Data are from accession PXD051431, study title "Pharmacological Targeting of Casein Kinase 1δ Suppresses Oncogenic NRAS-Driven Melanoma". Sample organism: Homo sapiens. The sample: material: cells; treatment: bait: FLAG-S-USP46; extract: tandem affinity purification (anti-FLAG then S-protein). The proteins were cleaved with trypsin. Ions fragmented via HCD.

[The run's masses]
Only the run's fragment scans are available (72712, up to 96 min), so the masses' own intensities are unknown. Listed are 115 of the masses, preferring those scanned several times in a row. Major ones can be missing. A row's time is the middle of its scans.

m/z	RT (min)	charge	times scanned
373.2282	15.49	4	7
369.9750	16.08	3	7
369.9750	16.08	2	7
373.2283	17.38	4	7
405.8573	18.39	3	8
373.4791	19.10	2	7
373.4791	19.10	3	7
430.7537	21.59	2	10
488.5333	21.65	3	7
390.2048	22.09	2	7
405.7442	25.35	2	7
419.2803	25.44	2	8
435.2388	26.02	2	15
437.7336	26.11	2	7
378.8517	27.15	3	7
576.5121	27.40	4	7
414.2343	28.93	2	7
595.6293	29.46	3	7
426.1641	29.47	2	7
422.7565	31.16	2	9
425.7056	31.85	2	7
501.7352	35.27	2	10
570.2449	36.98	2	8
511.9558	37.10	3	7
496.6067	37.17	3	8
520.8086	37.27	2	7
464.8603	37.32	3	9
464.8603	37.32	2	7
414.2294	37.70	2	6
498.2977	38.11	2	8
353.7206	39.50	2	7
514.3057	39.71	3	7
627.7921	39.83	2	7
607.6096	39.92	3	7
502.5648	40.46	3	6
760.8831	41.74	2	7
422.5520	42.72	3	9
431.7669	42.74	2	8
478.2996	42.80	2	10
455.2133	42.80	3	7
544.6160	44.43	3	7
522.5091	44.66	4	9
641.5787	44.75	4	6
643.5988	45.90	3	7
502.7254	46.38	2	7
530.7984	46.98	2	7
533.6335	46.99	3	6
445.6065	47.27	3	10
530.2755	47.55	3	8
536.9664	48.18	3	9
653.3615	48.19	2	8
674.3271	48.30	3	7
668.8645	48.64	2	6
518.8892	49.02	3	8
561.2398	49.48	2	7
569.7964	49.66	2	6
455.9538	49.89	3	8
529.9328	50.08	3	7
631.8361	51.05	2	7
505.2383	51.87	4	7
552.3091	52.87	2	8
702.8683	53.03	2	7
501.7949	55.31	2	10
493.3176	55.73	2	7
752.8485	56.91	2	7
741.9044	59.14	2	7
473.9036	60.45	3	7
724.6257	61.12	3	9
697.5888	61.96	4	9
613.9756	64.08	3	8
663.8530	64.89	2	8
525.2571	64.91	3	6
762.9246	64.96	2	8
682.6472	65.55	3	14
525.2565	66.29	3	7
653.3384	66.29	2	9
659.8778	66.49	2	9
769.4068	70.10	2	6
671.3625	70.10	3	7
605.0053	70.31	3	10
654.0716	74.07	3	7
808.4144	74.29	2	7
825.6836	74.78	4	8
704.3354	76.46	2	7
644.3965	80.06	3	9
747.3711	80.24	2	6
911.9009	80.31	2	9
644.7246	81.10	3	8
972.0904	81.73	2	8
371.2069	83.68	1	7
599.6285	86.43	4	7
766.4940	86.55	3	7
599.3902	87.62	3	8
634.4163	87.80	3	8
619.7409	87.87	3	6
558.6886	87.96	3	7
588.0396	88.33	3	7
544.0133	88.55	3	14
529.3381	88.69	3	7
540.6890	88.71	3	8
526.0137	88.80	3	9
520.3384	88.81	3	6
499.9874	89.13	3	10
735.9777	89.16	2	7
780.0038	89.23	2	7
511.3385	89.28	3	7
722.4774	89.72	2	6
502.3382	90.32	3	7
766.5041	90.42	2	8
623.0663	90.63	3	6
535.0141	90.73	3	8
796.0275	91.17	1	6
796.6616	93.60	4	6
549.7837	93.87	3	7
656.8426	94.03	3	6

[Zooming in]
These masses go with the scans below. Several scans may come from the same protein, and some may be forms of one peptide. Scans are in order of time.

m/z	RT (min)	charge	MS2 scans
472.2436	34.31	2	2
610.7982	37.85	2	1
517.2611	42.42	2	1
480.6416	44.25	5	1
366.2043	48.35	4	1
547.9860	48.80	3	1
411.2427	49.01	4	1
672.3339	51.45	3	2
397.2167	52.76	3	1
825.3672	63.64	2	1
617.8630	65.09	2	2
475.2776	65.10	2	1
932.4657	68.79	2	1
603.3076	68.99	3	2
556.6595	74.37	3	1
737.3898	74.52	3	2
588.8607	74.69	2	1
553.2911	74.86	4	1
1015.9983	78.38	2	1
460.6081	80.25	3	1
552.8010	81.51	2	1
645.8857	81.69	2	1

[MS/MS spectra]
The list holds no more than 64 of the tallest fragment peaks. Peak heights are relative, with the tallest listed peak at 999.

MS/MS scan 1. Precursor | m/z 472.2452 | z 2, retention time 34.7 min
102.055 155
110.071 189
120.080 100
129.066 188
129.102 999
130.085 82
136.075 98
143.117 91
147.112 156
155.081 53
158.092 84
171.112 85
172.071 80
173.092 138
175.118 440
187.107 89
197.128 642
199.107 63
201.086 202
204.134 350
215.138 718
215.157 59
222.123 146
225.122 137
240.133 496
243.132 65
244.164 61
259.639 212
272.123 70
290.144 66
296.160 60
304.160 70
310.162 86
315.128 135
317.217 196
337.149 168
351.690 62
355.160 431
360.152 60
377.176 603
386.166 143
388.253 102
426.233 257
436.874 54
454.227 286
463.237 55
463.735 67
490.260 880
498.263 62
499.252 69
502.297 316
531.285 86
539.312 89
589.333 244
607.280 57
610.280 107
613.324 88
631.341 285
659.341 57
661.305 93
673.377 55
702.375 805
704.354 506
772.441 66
Peptide call: (pyro)-QKDVLSDR, 0.99
Protein: Unconventional myosin-Va (MYO5A, Q9Y4I1)
Explained peaks: y1 at 175.12; y2 at 290.14; y3 at 377.18; y4 at 490.26; y5 at 589.33; y6 at 704.35; b2 at 240.13; b3 at 355.16; b4 at 454.23; y1-17 at 158.09; y3-17 at 360.15; b2-18 at 222.12; b3-18 at 337.15; a4 at 426.23; precursor-18^2 at 463.24; precursor-17^2 at 463.74

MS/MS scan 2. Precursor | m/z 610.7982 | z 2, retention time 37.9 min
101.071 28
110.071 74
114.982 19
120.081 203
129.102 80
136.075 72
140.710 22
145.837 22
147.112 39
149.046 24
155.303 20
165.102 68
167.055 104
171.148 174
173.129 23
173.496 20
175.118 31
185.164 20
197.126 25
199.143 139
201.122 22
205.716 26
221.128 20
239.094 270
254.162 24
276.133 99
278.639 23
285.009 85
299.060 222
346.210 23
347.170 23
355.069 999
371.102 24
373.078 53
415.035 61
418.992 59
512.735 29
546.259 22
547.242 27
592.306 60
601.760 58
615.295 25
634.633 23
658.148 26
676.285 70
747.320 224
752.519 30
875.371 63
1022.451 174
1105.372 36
Peptide call: VVFQAEEERN, 0.99
Protein: Unconventional myosin-Va (MYO5A, Q9Y4I1)
Explained peaks: y4 at 547.24; y5 at 676.29; y6 at 747.32; y7 at 875.37; y8 at 1022.45; b2 at 199.14; b3 at 346.21; a2 at 171.15; int FQA at 347.17; imm(Q) at 101.07; imm(F) at 120.08

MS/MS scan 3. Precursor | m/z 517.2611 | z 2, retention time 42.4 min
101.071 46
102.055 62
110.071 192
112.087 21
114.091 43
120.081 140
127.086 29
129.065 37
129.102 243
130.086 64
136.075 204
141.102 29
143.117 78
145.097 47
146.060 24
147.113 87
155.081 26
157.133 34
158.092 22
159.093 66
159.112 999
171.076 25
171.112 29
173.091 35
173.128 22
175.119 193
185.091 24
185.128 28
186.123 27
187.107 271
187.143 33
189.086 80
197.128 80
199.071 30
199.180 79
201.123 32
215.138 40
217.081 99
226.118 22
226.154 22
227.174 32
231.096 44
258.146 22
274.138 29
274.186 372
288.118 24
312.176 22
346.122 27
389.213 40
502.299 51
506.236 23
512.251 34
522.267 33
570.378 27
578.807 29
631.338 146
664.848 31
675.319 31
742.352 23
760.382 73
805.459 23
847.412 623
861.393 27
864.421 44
Peptide call: SVSEELDVR, 0.99
Protein: Unconventional myosin-Va (MYO5A, Q9Y4I1)
Explained peaks: y1 at 175.12; y2 at 274.19; y3 at 389.21; y4 at 502.30; y5 at 631.34; y6 at 760.38; y7 at 847.41; b2 at 187.11; b3 at 274.14; y1-17 at 158.09; a2 at 159.11; int SE-28 at 189.09; int SE-18 at 199.07; int SE at 217.08; int SEE at 346.12; imm(E) at 102.06; imm(R-17) at 112.09

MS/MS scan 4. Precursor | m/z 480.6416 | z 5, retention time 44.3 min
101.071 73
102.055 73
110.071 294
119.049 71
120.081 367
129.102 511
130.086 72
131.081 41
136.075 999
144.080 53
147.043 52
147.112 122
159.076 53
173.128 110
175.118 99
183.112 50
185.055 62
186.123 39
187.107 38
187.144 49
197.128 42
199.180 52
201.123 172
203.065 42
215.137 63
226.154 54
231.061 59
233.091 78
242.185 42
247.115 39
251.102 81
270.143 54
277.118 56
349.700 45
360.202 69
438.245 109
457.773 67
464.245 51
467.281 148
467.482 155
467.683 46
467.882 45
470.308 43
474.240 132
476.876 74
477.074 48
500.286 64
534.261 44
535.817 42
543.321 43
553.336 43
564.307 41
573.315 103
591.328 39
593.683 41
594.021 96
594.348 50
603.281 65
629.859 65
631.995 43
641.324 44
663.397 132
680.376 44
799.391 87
Peptide call: YDDLKEEM(ox)TLM(ox)VHVPKPGHK, 0.90
Protein: Unconventional myosin-Va (MYO5A, Q9Y4I1)
Explained peaks: y1 at 147.11; y4 at 438.25; y6 at 663.40; y10^2 at 573.32; y11^2 at 629.86; y12^2 at 680.38; y1-18 at 129.10; y1-17 at 130.09; a2 at 251.10; imm(E) at 102.06; imm(H) at 110.07; imm(Y) at 136.08

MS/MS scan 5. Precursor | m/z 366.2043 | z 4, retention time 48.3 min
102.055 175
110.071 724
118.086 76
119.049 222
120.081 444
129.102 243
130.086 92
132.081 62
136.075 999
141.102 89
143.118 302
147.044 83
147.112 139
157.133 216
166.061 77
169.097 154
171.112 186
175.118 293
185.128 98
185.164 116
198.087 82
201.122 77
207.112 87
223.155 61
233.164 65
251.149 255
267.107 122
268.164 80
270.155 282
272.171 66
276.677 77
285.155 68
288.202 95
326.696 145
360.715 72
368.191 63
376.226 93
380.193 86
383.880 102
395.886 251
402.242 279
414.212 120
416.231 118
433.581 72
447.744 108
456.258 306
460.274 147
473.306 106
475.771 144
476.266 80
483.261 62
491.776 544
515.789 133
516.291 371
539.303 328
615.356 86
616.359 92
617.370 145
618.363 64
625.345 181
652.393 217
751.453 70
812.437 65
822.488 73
Peptide call: YLHEPAVLHNLR, 0.99
Protein: Unconventional myosin-Va (MYO5A, Q9Y4I1) (or a close relative)
Explained peaks: y1 at 175.12; y2 at 288.20; y3 at 402.24; y4 at 539.30; y4^2 at 270.16; y5 at 652.39; y5^2 at 326.70; y6 at 751.45; y6^2 at 376.23; y7 at 822.49; y8^2 at 460.27; y10^3 at 395.89; y11^3 at 433.58; b3 at 414.21; y9-18^2 at 515.79; int PA-28 at 141.10; int AV-28 at 143.12; int PA at 169.10; int AV at 171.11; int LH-28 at 223.16; int LH at 251.15; int HE at 267.11; int PAV at 268.16; int LHE at 380.19; imm(E) at 102.06; imm(H) at 110.07; imm(Y) at 136.08

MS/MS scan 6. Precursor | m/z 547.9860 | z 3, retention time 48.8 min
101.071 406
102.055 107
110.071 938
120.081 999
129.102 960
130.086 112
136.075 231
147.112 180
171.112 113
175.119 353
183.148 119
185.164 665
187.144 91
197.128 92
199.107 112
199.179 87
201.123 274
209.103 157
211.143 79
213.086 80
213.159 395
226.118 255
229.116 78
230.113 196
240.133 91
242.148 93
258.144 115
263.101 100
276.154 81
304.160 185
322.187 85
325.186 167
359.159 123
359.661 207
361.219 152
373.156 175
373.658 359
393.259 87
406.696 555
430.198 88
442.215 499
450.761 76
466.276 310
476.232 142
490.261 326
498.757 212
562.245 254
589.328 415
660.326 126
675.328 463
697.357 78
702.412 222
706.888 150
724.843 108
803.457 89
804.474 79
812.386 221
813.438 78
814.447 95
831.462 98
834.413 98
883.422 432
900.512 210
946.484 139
Peptide call: IVQLLLQHGADVHAK, 0.90
Protein: Poly [ADP-ribose] polymerase tankyrase-1 (TNKS, O95271) (or a close relative)
Explained peaks: y1 at 147.11; y7 at 697.36; y8 at 834.41; b2 at 213.16; y1-18 at 129.10; y1-17 at 130.09; y2-17 at 201.12; y5-18^2 at 276.15; y13-17^2 at 706.89; a2 at 185.16; imm(Q) at 101.07; imm(H) at 110.07

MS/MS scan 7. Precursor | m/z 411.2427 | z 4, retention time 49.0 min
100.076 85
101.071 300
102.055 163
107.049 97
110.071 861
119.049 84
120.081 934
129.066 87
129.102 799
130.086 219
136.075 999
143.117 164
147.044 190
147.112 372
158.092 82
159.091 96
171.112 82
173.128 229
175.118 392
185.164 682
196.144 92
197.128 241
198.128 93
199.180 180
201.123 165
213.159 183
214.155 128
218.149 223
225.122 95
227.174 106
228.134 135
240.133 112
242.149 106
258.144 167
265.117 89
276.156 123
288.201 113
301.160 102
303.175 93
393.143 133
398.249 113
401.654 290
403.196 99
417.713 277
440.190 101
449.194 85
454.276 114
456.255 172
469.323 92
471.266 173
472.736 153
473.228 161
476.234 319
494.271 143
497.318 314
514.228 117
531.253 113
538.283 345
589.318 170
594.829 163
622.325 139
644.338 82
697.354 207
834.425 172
Same neutral mass as scan 6, in a different charge state and at about the same time. Shared peaks include scan 6's b2, y1, y7 and y8.
Peptide call: IVQLLLQHGADVHAK, 0.99
Protein: Poly [ADP-ribose] polymerase tankyrase-1 (TNKS, O95271) (or a close relative)
Explained peaks: y1 at 147.11; y2 at 218.15; y4 at 454.28; y7 at 697.35; y8 at 834.43; y8^2 at 417.71; y10^2 at 538.28; b2 at 213.16; y1-18 at 129.10; y1-17 at 130.09; y2-17 at 201.12; y6-18 at 622.33; y9-18^2 at 472.74; y9-17^2 at 473.23; a2 at 185.16; imm(Q) at 101.07; imm(H) at 110.07

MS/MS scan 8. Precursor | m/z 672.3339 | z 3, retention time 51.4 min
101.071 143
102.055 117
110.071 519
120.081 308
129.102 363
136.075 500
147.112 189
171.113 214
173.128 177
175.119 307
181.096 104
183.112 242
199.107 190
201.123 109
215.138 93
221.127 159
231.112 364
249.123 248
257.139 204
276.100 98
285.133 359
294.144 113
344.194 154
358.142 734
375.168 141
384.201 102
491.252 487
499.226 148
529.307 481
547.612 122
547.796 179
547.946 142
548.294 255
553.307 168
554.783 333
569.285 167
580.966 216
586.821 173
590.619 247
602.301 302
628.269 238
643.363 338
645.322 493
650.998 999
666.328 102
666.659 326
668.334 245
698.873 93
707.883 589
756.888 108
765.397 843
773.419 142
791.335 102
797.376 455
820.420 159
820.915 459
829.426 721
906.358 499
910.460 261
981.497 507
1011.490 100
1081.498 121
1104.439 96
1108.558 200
Peptide call: (pyro)-QVM(ox)QDELDRKEEQVLR, 0.99
Protein: Unconventional myosin-Va (MYO5A, Q9Y4I1)
Explained peaks: y1 at 175.12; y6 at 773.42; y8^2 at 529.31; y9^2 at 586.82; y10^2 at 643.36; y11^2 at 707.88; y12^2 at 765.40; y13^2 at 829.43; y14^3 at 602.30; b3 at 358.14; y11-18^2 at 698.87; y12-17^2 at 756.89; y13-18^2 at 820.42; y13-17^2 at 820.92; b3-64 at 294.14; a2 at 183.11; precursor-64^3 at 651.00; precursor-18^3 at 666.33; precursor-17^3 at 666.66; int VM(ox)Q at 375.17; imm(Q) at 101.07; imm(E) at 102.06

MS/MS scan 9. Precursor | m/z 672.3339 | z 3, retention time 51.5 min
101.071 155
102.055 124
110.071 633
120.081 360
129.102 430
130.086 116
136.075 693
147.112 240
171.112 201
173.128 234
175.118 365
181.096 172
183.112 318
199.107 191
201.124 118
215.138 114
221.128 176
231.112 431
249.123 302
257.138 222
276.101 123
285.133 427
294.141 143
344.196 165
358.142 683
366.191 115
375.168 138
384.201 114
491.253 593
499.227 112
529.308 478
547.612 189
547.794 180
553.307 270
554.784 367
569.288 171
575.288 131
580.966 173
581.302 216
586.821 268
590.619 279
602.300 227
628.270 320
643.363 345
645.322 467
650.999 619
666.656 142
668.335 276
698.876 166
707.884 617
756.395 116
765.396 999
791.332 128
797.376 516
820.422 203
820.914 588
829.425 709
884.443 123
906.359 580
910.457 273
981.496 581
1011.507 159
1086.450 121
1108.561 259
Same precursor as scan 8 and at about the same time. Shared peaks include scan 8's y1, y8^2, y9^2, y10^2, y11^2, y12^2, y13^2 and y14^3.
Peptide call: (pyro)-QVM(ox)QDELDRKEEQVLR, 0.90
Protein: Unconventional myosin-Va (MYO5A, Q9Y4I1)
Explained peaks: y1 at 175.12; y8^2 at 529.31; y9^2 at 586.82; y10^2 at 643.36; y11^2 at 707.88; y12^2 at 765.40; y13^2 at 829.43; y14^3 at 602.30; b3 at 358.14; y11-18^2 at 698.88; y13-18^2 at 820.42; y13-17^2 at 820.91; a2 at 183.11; precursor-64^3 at 651.00; precursor-17^3 at 666.66; int VM(ox)Q at 375.17; imm(Q) at 101.07; imm(E) at 102.06

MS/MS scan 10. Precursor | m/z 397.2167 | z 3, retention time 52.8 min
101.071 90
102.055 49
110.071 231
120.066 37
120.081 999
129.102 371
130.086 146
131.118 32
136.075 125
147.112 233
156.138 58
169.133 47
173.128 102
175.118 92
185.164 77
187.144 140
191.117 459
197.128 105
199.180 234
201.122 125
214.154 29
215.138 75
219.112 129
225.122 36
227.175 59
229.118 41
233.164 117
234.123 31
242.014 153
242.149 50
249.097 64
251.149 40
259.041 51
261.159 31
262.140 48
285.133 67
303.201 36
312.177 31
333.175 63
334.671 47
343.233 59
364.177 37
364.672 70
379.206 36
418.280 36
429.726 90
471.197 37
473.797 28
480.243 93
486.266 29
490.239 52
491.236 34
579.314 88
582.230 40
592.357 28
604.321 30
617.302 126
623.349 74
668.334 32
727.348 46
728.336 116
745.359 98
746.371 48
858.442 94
Peptide call: AFIIQHFADK, 0.99
Protein: Unconventional myosin-Va (MYO5A, Q9Y4I1)
Explained peaks: y1 at 147.11; y2 at 262.14; y3 at 333.18; y4 at 480.24; y5 at 617.30; y6 at 745.36; y7 at 858.44; y7^2 at 429.73; y8^2 at 486.27; b2 at 219.11; y1-18 at 129.10; y1-17 at 130.09; y6-18 at 727.35; y6-17 at 728.34; y6-18^2 at 364.18; y6-17^2 at 364.67; a2 at 191.12; int II-28 at 199.18; int IQ-28 at 214.15; int II at 227.18; int FI-28 at 233.16; int IQ at 242.15; int FI at 261.16; int HF at 285.13; int IQH at 379.21; int HFAD at 471.20; imm(Q) at 101.07; imm(H) at 110.07; imm(F) at 120.08

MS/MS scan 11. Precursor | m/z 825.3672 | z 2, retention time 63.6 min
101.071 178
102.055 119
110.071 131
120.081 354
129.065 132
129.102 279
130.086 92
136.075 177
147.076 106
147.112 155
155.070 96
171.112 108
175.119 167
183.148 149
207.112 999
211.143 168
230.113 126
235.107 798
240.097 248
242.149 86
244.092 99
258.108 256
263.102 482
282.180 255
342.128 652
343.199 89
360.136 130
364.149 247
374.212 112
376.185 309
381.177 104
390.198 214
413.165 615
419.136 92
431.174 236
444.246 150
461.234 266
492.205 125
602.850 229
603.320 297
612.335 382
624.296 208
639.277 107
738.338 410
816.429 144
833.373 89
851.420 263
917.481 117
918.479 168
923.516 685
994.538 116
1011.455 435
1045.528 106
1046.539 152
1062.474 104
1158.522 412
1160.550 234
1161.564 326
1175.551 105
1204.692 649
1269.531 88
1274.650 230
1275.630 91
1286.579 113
Peptide call: SFEQFC(cam)INYANEK, 0.99
Protein: Unconventional myosin-Va (MYO5A, Q9Y4I1) (or a close relative)
Explained peaks: y1 at 147.11; y3 at 390.20; y4 at 461.23; y5 at 624.30; y6 at 738.34; y7 at 851.42; y8 at 1011.46; y9 at 1158.52; y10 at 1286.58; b2 at 235.11; b3 at 364.15; b4 at 492.21; b5 at 639.28; y1-18 at 129.10; y1-17 at 130.09; a2 at 207.11; imm(Q) at 101.07; imm(E) at 102.06; imm(F) at 120.08; imm(Y) at 136.08

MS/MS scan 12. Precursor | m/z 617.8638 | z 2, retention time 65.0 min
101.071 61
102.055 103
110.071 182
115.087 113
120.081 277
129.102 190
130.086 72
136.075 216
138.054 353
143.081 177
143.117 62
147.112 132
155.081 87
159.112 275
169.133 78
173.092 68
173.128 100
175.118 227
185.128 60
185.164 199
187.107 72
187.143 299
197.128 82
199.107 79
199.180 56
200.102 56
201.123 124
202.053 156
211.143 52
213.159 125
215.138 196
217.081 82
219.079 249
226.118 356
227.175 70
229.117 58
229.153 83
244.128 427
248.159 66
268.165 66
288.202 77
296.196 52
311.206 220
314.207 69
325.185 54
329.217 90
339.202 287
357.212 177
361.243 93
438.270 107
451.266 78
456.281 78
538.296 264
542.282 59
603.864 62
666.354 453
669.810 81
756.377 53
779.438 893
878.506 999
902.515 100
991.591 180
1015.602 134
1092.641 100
Peptide call: AATIVLQSYLR, 0.99
Protein: Unconventional myosin-Va (MYO5A, Q9Y4I1)
Explained peaks: y1 at 175.12; y2 at 288.20; y3 at 451.27; y4 at 538.30; y5 at 666.35; y6 at 779.44; y7 at 878.51; y8 at 991.59; y9 at 1092.64; b2 at 143.08; b3 at 244.13; b4 at 357.21; b5 at 456.28; b3-18 at 226.12; b4-18 at 339.20; b5-18 at 438.27; a2 at 115.09; a4 at 329.22; int AT-18 at 155.08; int AT at 173.09; int IV-28 at 185.16; int TI-28 at 187.14; int TI-18 at 197.13; int IV at 213.16; int TI at 215.14; int TIV-18 at 296.20; int TIV at 314.21; imm(Q) at 101.07; imm(Y) at 136.08

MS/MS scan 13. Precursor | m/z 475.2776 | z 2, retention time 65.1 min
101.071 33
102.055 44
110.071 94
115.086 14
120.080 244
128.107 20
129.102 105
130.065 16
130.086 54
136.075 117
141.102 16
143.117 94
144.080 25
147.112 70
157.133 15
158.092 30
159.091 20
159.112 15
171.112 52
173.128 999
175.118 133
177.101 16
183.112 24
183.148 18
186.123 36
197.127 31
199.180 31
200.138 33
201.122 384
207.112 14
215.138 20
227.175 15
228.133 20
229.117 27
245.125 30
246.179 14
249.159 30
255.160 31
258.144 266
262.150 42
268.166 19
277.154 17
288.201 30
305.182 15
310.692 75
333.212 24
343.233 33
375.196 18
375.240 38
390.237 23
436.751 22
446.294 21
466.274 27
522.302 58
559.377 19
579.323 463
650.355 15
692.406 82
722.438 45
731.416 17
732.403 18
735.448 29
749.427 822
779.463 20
Peptide call: SLGLGFISR, 0.99
Protein: Unconventional myosin-Va (MYO5A, Q9Y4I1)
Explained peaks: y1 at 175.12; y2 at 262.15; y4 at 522.30; y5 at 579.32; y6 at 692.41; y7 at 749.43; b2 at 201.12; b3 at 258.14; y1-17 at 158.09; y2-17 at 245.13; y7-18 at 731.42; y7-17 at 732.40; b2-18 at 183.11; a2 at 173.13; precursor-18^2 at 466.27; int LG-28 at 143.12; int LG at 171.11; int GLG at 228.13; imm(F) at 120.08

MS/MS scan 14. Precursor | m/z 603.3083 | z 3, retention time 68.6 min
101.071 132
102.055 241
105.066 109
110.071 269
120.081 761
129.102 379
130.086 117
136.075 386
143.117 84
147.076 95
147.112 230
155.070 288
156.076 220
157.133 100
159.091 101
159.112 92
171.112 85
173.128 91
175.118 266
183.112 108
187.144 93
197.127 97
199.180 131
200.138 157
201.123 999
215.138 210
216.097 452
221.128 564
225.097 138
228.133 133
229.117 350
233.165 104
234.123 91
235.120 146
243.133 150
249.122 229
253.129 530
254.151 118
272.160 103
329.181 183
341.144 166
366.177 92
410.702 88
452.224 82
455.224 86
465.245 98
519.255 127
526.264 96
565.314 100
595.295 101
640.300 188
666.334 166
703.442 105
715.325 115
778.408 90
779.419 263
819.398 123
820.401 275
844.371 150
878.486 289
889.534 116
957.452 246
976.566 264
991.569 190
Peptide call: NSLHLLM(ox)ETLNATTPH, 0.75 / anything else, 0.25
Protein: Unconventional myosin-Va (MYO5A, Q9Y4I1), if the peptide is right
Explained peaks: y1 at 156.08; y2 at 253.13; y4 at 455.22; y5 at 526.26; y6 at 640.30; b4 at 452.22; b5 at 565.31; b14^2 at 778.41; y2-18 at 235.12; b9-18^2 at 519.26; imm(E) at 102.06; imm(H) at 110.07

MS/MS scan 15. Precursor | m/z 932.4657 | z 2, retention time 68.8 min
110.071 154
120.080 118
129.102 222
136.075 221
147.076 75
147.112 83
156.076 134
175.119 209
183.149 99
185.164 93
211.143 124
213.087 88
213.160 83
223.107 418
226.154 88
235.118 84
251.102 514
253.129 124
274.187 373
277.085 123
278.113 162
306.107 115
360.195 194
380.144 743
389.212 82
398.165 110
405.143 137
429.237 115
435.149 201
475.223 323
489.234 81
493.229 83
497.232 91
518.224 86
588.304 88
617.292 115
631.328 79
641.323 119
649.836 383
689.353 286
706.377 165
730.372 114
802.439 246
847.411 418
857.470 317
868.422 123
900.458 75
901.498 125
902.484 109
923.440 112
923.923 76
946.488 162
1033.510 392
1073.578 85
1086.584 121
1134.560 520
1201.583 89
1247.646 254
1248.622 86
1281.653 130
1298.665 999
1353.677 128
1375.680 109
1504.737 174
Relative to scan 3, the neutral mass is about 830.41 Da heavier. The peaks in common include that scan's y1, y2, y3, y5 and y7.
Peptide call: VLM(ox)EQLTSVSEELDVR, 0.90
Protein: Unconventional myosin-Va (MYO5A, Q9Y4I1)
Explained peaks: y1 at 175.12; y2 at 274.19; y3 at 389.21; y5 at 631.33; y7 at 847.41; y8 at 946.49; y9 at 1033.51; y10 at 1134.56; y11 at 1247.65; y12 at 1375.68; y13 at 1504.74; b2 at 213.16; b3 at 360.20; b4 at 489.23; b5 at 617.29; b6 at 730.37; b8-18 at 900.46; a2 at 185.16; int M(ox)EQ at 405.14; int LM(ox)EQ at 518.22

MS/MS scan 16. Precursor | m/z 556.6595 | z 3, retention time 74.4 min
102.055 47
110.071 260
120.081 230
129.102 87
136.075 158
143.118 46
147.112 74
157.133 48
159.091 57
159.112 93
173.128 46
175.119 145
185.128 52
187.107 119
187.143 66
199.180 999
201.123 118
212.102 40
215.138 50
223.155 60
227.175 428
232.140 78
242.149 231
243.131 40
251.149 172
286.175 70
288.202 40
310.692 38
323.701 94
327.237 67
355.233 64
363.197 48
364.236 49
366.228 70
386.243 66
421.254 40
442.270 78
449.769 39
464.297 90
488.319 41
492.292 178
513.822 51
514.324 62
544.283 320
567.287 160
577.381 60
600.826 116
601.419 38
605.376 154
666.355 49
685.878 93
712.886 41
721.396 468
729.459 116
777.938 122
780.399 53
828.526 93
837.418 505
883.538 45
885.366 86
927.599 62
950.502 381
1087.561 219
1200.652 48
Peptide call: ILAGILHLGNVGFTSR, 0.99
Protein: Unconventional myosin-Va (MYO5A, Q9Y4I1)
Explained peaks: y1 at 175.12; y3 at 363.20; y5 at 567.29; y6 at 666.36; y7 at 780.40; y8 at 837.42; y9 at 950.50; y10 at 1087.56; y10^2 at 544.28; y11 at 1200.65; y11^2 at 600.83; y13^2 at 685.88; y14^2 at 721.40; y15^2 at 777.94; b2 at 227.18; b4 at 355.23; y14-17^2 at 712.89; a2 at 199.18; a4 at 327.24; int LA-28 at 157.13; int LA at 185.13; int LH-28 at 223.16; int LAG at 242.15; int LH at 251.15; int ILH at 364.24; int GILH at 421.25; imm(H) at 110.07; imm(F) at 120.08

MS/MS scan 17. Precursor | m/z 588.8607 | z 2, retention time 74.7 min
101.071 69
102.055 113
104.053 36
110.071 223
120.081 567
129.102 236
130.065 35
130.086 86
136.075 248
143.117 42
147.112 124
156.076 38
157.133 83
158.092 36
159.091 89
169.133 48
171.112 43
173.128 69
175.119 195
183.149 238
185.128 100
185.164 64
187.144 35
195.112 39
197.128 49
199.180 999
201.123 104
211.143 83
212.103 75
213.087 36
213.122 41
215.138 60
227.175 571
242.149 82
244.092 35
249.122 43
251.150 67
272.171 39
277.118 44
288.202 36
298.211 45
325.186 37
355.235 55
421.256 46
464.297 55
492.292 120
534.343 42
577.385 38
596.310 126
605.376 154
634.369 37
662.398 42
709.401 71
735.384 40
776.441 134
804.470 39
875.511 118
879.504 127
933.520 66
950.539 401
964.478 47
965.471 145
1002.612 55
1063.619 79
Relative to scan 16, this peptide measures about 491.25 Da lighter. Recurring here: scan 16's b2 and b4. Moved by the same mass: scan 16's y10 to 596.31 (y6 here), y11 to 709.40 (y7 here).
Peptide call: ILAGILHLGNVG, 0.99
Protein: Unconventional myosin-Va (MYO5A, Q9Y4I1)
Explained peaks: y6 at 596.31; y7 at 709.40; y9 at 879.50; y10 at 950.54; y11 at 1063.62; b2 at 227.18; b3 at 298.21; b4 at 355.24; b10 at 1002.61; y10-17 at 933.52; a2 at 199.18; int LAG at 242.15; int GILH at 421.26; imm(H) at 110.07

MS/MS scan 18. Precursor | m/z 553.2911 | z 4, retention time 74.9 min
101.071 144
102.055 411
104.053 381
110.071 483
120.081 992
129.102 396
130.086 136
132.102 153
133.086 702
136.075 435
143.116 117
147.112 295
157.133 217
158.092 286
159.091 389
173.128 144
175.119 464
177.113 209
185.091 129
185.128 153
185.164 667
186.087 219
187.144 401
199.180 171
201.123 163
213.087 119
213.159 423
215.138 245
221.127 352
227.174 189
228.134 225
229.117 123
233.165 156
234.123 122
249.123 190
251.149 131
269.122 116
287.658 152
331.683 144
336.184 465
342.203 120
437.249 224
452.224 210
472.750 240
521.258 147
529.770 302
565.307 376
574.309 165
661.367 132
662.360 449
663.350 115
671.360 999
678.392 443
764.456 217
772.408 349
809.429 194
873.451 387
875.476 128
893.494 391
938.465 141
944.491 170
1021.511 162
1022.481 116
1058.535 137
Peptide call: NSLHLLMETLNATTPHYVR, 0.99
Protein: Unconventional myosin-Va (MYO5A, Q9Y4I1)
Explained peaks: y1 at 175.12; y3 at 437.25; y4 at 574.31; y4^2 at 287.66; y5 at 671.36; y5^2 at 336.18; y6 at 772.41; y7 at 873.45; y8 at 944.49; y8^2 at 472.75; y9 at 1058.54; y9^2 at 529.77; b4 at 452.22; b5 at 565.31; b6 at 678.39; b7 at 809.43; b8 at 938.47; y1-17 at 158.09; y9-17^2 at 521.26; b6-17 at 661.37; b9-18 at 1021.51; int SL-28 at 173.13; int NA at 186.09; int TL-28 at 187.14; int LL-28 at 199.18; int SL at 201.12; int TL at 215.14; int LL at 227.17; int LN at 228.13; int LH at 251.15; imm(E) at 102.06; imm(M) at 104.05; imm(H) at 110.07; imm(Y) at 136.08

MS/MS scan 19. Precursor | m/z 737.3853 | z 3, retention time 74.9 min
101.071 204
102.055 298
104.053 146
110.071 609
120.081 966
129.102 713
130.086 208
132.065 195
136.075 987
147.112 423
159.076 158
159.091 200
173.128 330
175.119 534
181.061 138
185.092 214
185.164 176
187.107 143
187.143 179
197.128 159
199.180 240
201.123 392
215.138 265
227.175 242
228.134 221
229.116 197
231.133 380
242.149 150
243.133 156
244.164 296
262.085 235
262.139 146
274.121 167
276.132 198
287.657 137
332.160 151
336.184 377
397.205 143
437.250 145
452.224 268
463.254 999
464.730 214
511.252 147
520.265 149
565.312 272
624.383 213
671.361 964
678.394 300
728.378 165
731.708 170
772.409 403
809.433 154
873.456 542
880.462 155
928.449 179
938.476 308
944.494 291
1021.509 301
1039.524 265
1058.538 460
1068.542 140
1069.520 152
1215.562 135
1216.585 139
Same neutral mass as scan 18, at another charge and at about the same time. Shared peaks include scan 18's y3, y4^2, y5, y5^2, y6, y7, y8 and y9.
Peptide call: NSLHLLMETLNATTPHYVR, 0.99
Protein: Unconventional myosin-Va (MYO5A, Q9Y4I1)
Explained peaks: y1 at 175.12; y3 at 437.25; y4^2 at 287.66; y5 at 671.36; y5^2 at 336.18; y6 at 772.41; y7 at 873.46; y8 at 944.49; y9 at 1058.54; b4 at 452.22; b5 at 565.31; b6 at 678.39; b7 at 809.43; b8 at 938.48; b9 at 1039.52; b9^2 at 520.27; b9-18 at 1021.51; precursor-17^3 at 731.71; int SL-28 at 173.13; int TL-28 at 187.14; int TL-18 at 197.13; int LL-28 at 199.18; int SL at 201.12; int TL at 215.14; int LL at 227.18; int LN at 228.13; imm(E) at 102.06; imm(M) at 104.05; imm(H) at 110.07; imm(Y) at 136.08

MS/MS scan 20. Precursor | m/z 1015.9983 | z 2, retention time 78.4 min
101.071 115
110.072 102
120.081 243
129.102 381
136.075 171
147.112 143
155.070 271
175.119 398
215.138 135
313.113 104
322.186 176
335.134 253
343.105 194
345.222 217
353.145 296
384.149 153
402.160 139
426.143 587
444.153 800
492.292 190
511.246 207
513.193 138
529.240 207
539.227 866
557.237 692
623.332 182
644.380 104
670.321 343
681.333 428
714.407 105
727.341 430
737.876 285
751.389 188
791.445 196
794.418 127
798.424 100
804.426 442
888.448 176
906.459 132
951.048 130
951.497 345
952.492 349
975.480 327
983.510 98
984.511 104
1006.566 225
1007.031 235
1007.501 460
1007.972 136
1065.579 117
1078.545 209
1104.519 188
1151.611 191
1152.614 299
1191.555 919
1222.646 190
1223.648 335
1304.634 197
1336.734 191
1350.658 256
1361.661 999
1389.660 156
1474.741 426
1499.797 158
Peptide call: (pyro)-QAC(cam)TLLGISESHQMGIFR, 0.99
Protein: Unconventional myosin-Va (MYO5A, Q9Y4I1)
Explained peaks: y1 at 175.12; y2 at 322.19; y4 at 492.29; y5 at 623.33; y6 at 751.39; y7 at 888.45; y8 at 975.48; y9 at 1104.52; y10 at 1191.56; y11 at 1304.63; y12 at 1361.66; y12^2 at 681.33; y13 at 1474.74; y13^2 at 737.88; y14^2 at 794.42; b3 at 343.11; b4 at 444.15; b5 at 557.24; b6 at 670.32; b7 at 727.34; b4-18 at 426.14; b5-18 at 539.23; a5 at 529.24; int TL at 215.14; imm(Q) at 101.07; imm(H) at 110.07; imm(F) at 120.08

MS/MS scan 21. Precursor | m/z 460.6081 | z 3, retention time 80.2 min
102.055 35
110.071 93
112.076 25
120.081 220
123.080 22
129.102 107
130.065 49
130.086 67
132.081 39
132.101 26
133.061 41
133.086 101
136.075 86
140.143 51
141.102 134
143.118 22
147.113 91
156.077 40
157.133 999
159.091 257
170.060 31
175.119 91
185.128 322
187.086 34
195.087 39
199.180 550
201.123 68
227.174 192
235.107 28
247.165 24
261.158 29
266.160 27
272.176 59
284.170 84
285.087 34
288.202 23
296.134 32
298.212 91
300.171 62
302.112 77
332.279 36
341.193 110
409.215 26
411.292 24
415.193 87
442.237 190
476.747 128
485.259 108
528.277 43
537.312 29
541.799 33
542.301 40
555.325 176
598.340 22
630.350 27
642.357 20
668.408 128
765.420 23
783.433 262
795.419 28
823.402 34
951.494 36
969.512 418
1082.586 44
Peptide call: AIIIWDILTGHK, 0.99
Protein: Eukaryotic translation initiation factor 3 subunit B (EIF3B, P55884)
Explained peaks: y1 at 147.11; y2 at 284.17; y3 at 341.19; y4 at 442.24; y5 at 555.33; y6 at 668.41; y7 at 783.43; y8 at 969.51; y8^2 at 485.26; y9 at 1082.59; y9^2 at 541.80; y10^2 at 598.34; b2 at 185.13; b3 at 298.21; b4 at 411.29; y1-18 at 129.10; y1-17 at 130.09; y2-18 at 266.16; y5-18 at 537.31; y7-18 at 765.42; y8-18 at 951.49; y8-17^2 at 476.75; a2 at 157.13; int GH at 195.09; int II-28 at 199.18; int II at 227.17; int IW-28 at 272.18; int TGH at 296.13; int IW at 300.17; int WD at 302.11; int LTGH at 409.22; int IWD at 415.19; int IIWD at 528.28; imm(H) at 110.07; imm(W) at 159.09; y9^2 13C at 542.30

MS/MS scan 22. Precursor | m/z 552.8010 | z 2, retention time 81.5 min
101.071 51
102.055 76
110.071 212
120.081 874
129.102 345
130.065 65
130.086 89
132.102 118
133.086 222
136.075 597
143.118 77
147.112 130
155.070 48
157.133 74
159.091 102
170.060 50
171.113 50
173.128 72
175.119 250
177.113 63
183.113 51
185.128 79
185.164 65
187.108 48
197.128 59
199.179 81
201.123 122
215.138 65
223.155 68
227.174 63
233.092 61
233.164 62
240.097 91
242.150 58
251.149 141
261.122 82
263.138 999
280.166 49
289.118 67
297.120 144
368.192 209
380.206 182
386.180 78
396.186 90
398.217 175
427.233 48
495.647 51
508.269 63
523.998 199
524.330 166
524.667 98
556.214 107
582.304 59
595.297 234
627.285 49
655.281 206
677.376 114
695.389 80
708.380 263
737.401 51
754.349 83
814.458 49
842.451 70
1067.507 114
Peptide call: HIFPVTFPF, 0.95
Protein: Unconventional myosin-Va (MYO5A, Q9Y4I1)
Explained peaks: y2 at 263.14; b2 at 251.15; b3 at 398.22; b6 at 695.39; b7 at 842.45; b3-18 at 380.21; b6-18 at 677.38; a2 at 223.16; a7 at 814.46; imm(H) at 110.07; imm(F) at 120.08

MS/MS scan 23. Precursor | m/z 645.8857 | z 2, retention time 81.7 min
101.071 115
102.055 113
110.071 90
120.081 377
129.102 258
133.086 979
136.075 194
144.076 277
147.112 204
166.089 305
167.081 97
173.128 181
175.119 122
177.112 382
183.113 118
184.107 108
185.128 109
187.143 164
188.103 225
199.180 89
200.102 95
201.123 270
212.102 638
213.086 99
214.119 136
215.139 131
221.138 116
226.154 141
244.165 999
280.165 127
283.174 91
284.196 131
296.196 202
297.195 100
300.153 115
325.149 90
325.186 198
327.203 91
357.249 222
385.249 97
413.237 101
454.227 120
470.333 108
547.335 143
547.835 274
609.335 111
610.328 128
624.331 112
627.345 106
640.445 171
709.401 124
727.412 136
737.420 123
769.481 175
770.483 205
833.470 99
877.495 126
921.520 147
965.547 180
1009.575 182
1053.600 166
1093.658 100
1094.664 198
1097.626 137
Peptide call: not identified

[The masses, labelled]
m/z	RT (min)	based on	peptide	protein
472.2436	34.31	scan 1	(pyro)-QKDVLSDR	MYO5A
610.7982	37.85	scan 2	VVFQAEEERN	MYO5A
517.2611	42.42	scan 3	SVSEELDVR	MYO5A
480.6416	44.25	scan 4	YDDLKEEM(ox)TLM(ox)VHVPKPGHK	MYO5A
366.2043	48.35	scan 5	YLHEPAVLHNLR	MYO5A (or a close relative)
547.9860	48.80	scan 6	IVQLLLQHGADVHAK	TNKS (or a close relative)
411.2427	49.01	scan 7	IVQLLLQHGADVHAK	TNKS (or a close relative)
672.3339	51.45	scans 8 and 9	(pyro)-QVM(ox)QDELDRKEEQVLR	MYO5A
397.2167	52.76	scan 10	AFIIQHFADK	MYO5A
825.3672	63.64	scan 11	SFEQFC(cam)INYANEK	MYO5A (or a close relative)
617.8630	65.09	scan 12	AATIVLQSYLR	MYO5A
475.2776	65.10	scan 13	SLGLGFISR	MYO5A
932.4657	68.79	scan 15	VLM(ox)EQLTSVSEELDVR	MYO5A
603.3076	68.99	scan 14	NSLHLLM(ox)ETLNATTPH (uncertain)	MYO5A, if the peptide is right
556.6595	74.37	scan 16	ILAGILHLGNVGFTSR	MYO5A
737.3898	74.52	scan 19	NSLHLLMETLNATTPHYVR	MYO5A
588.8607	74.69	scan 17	ILAGILHLGNVG	MYO5A
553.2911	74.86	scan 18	NSLHLLMETLNATTPHYVR	MYO5A
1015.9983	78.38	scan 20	(pyro)-QAC(cam)TLLGISESHQMGIFR	MYO5A
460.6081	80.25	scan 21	AIIIWDILTGHK	EIF3B
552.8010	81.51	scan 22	HIFPVTFPF	MYO5A
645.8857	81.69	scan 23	unlabelled	-

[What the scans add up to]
- Scans 1, 2, 3, 4, 5, 8, 9, 10, 11, 12, 13, 15, 16, 17, 18, 19, 20 and 22: 16 peptides of Unconventional myosin-Va (MYO5A, Q9Y4I1). These scans cover residues 79-90, 249-258, 310-343, 448-460, 547-556, 641-659, 716-723, 839-849, 1092-1111, 1170-1185, 1247-1262, 1823-1831 and 1846-1854 of its 1855 residues. 2 of the peptides could also come from a close relative. Scan 14 may belong here too.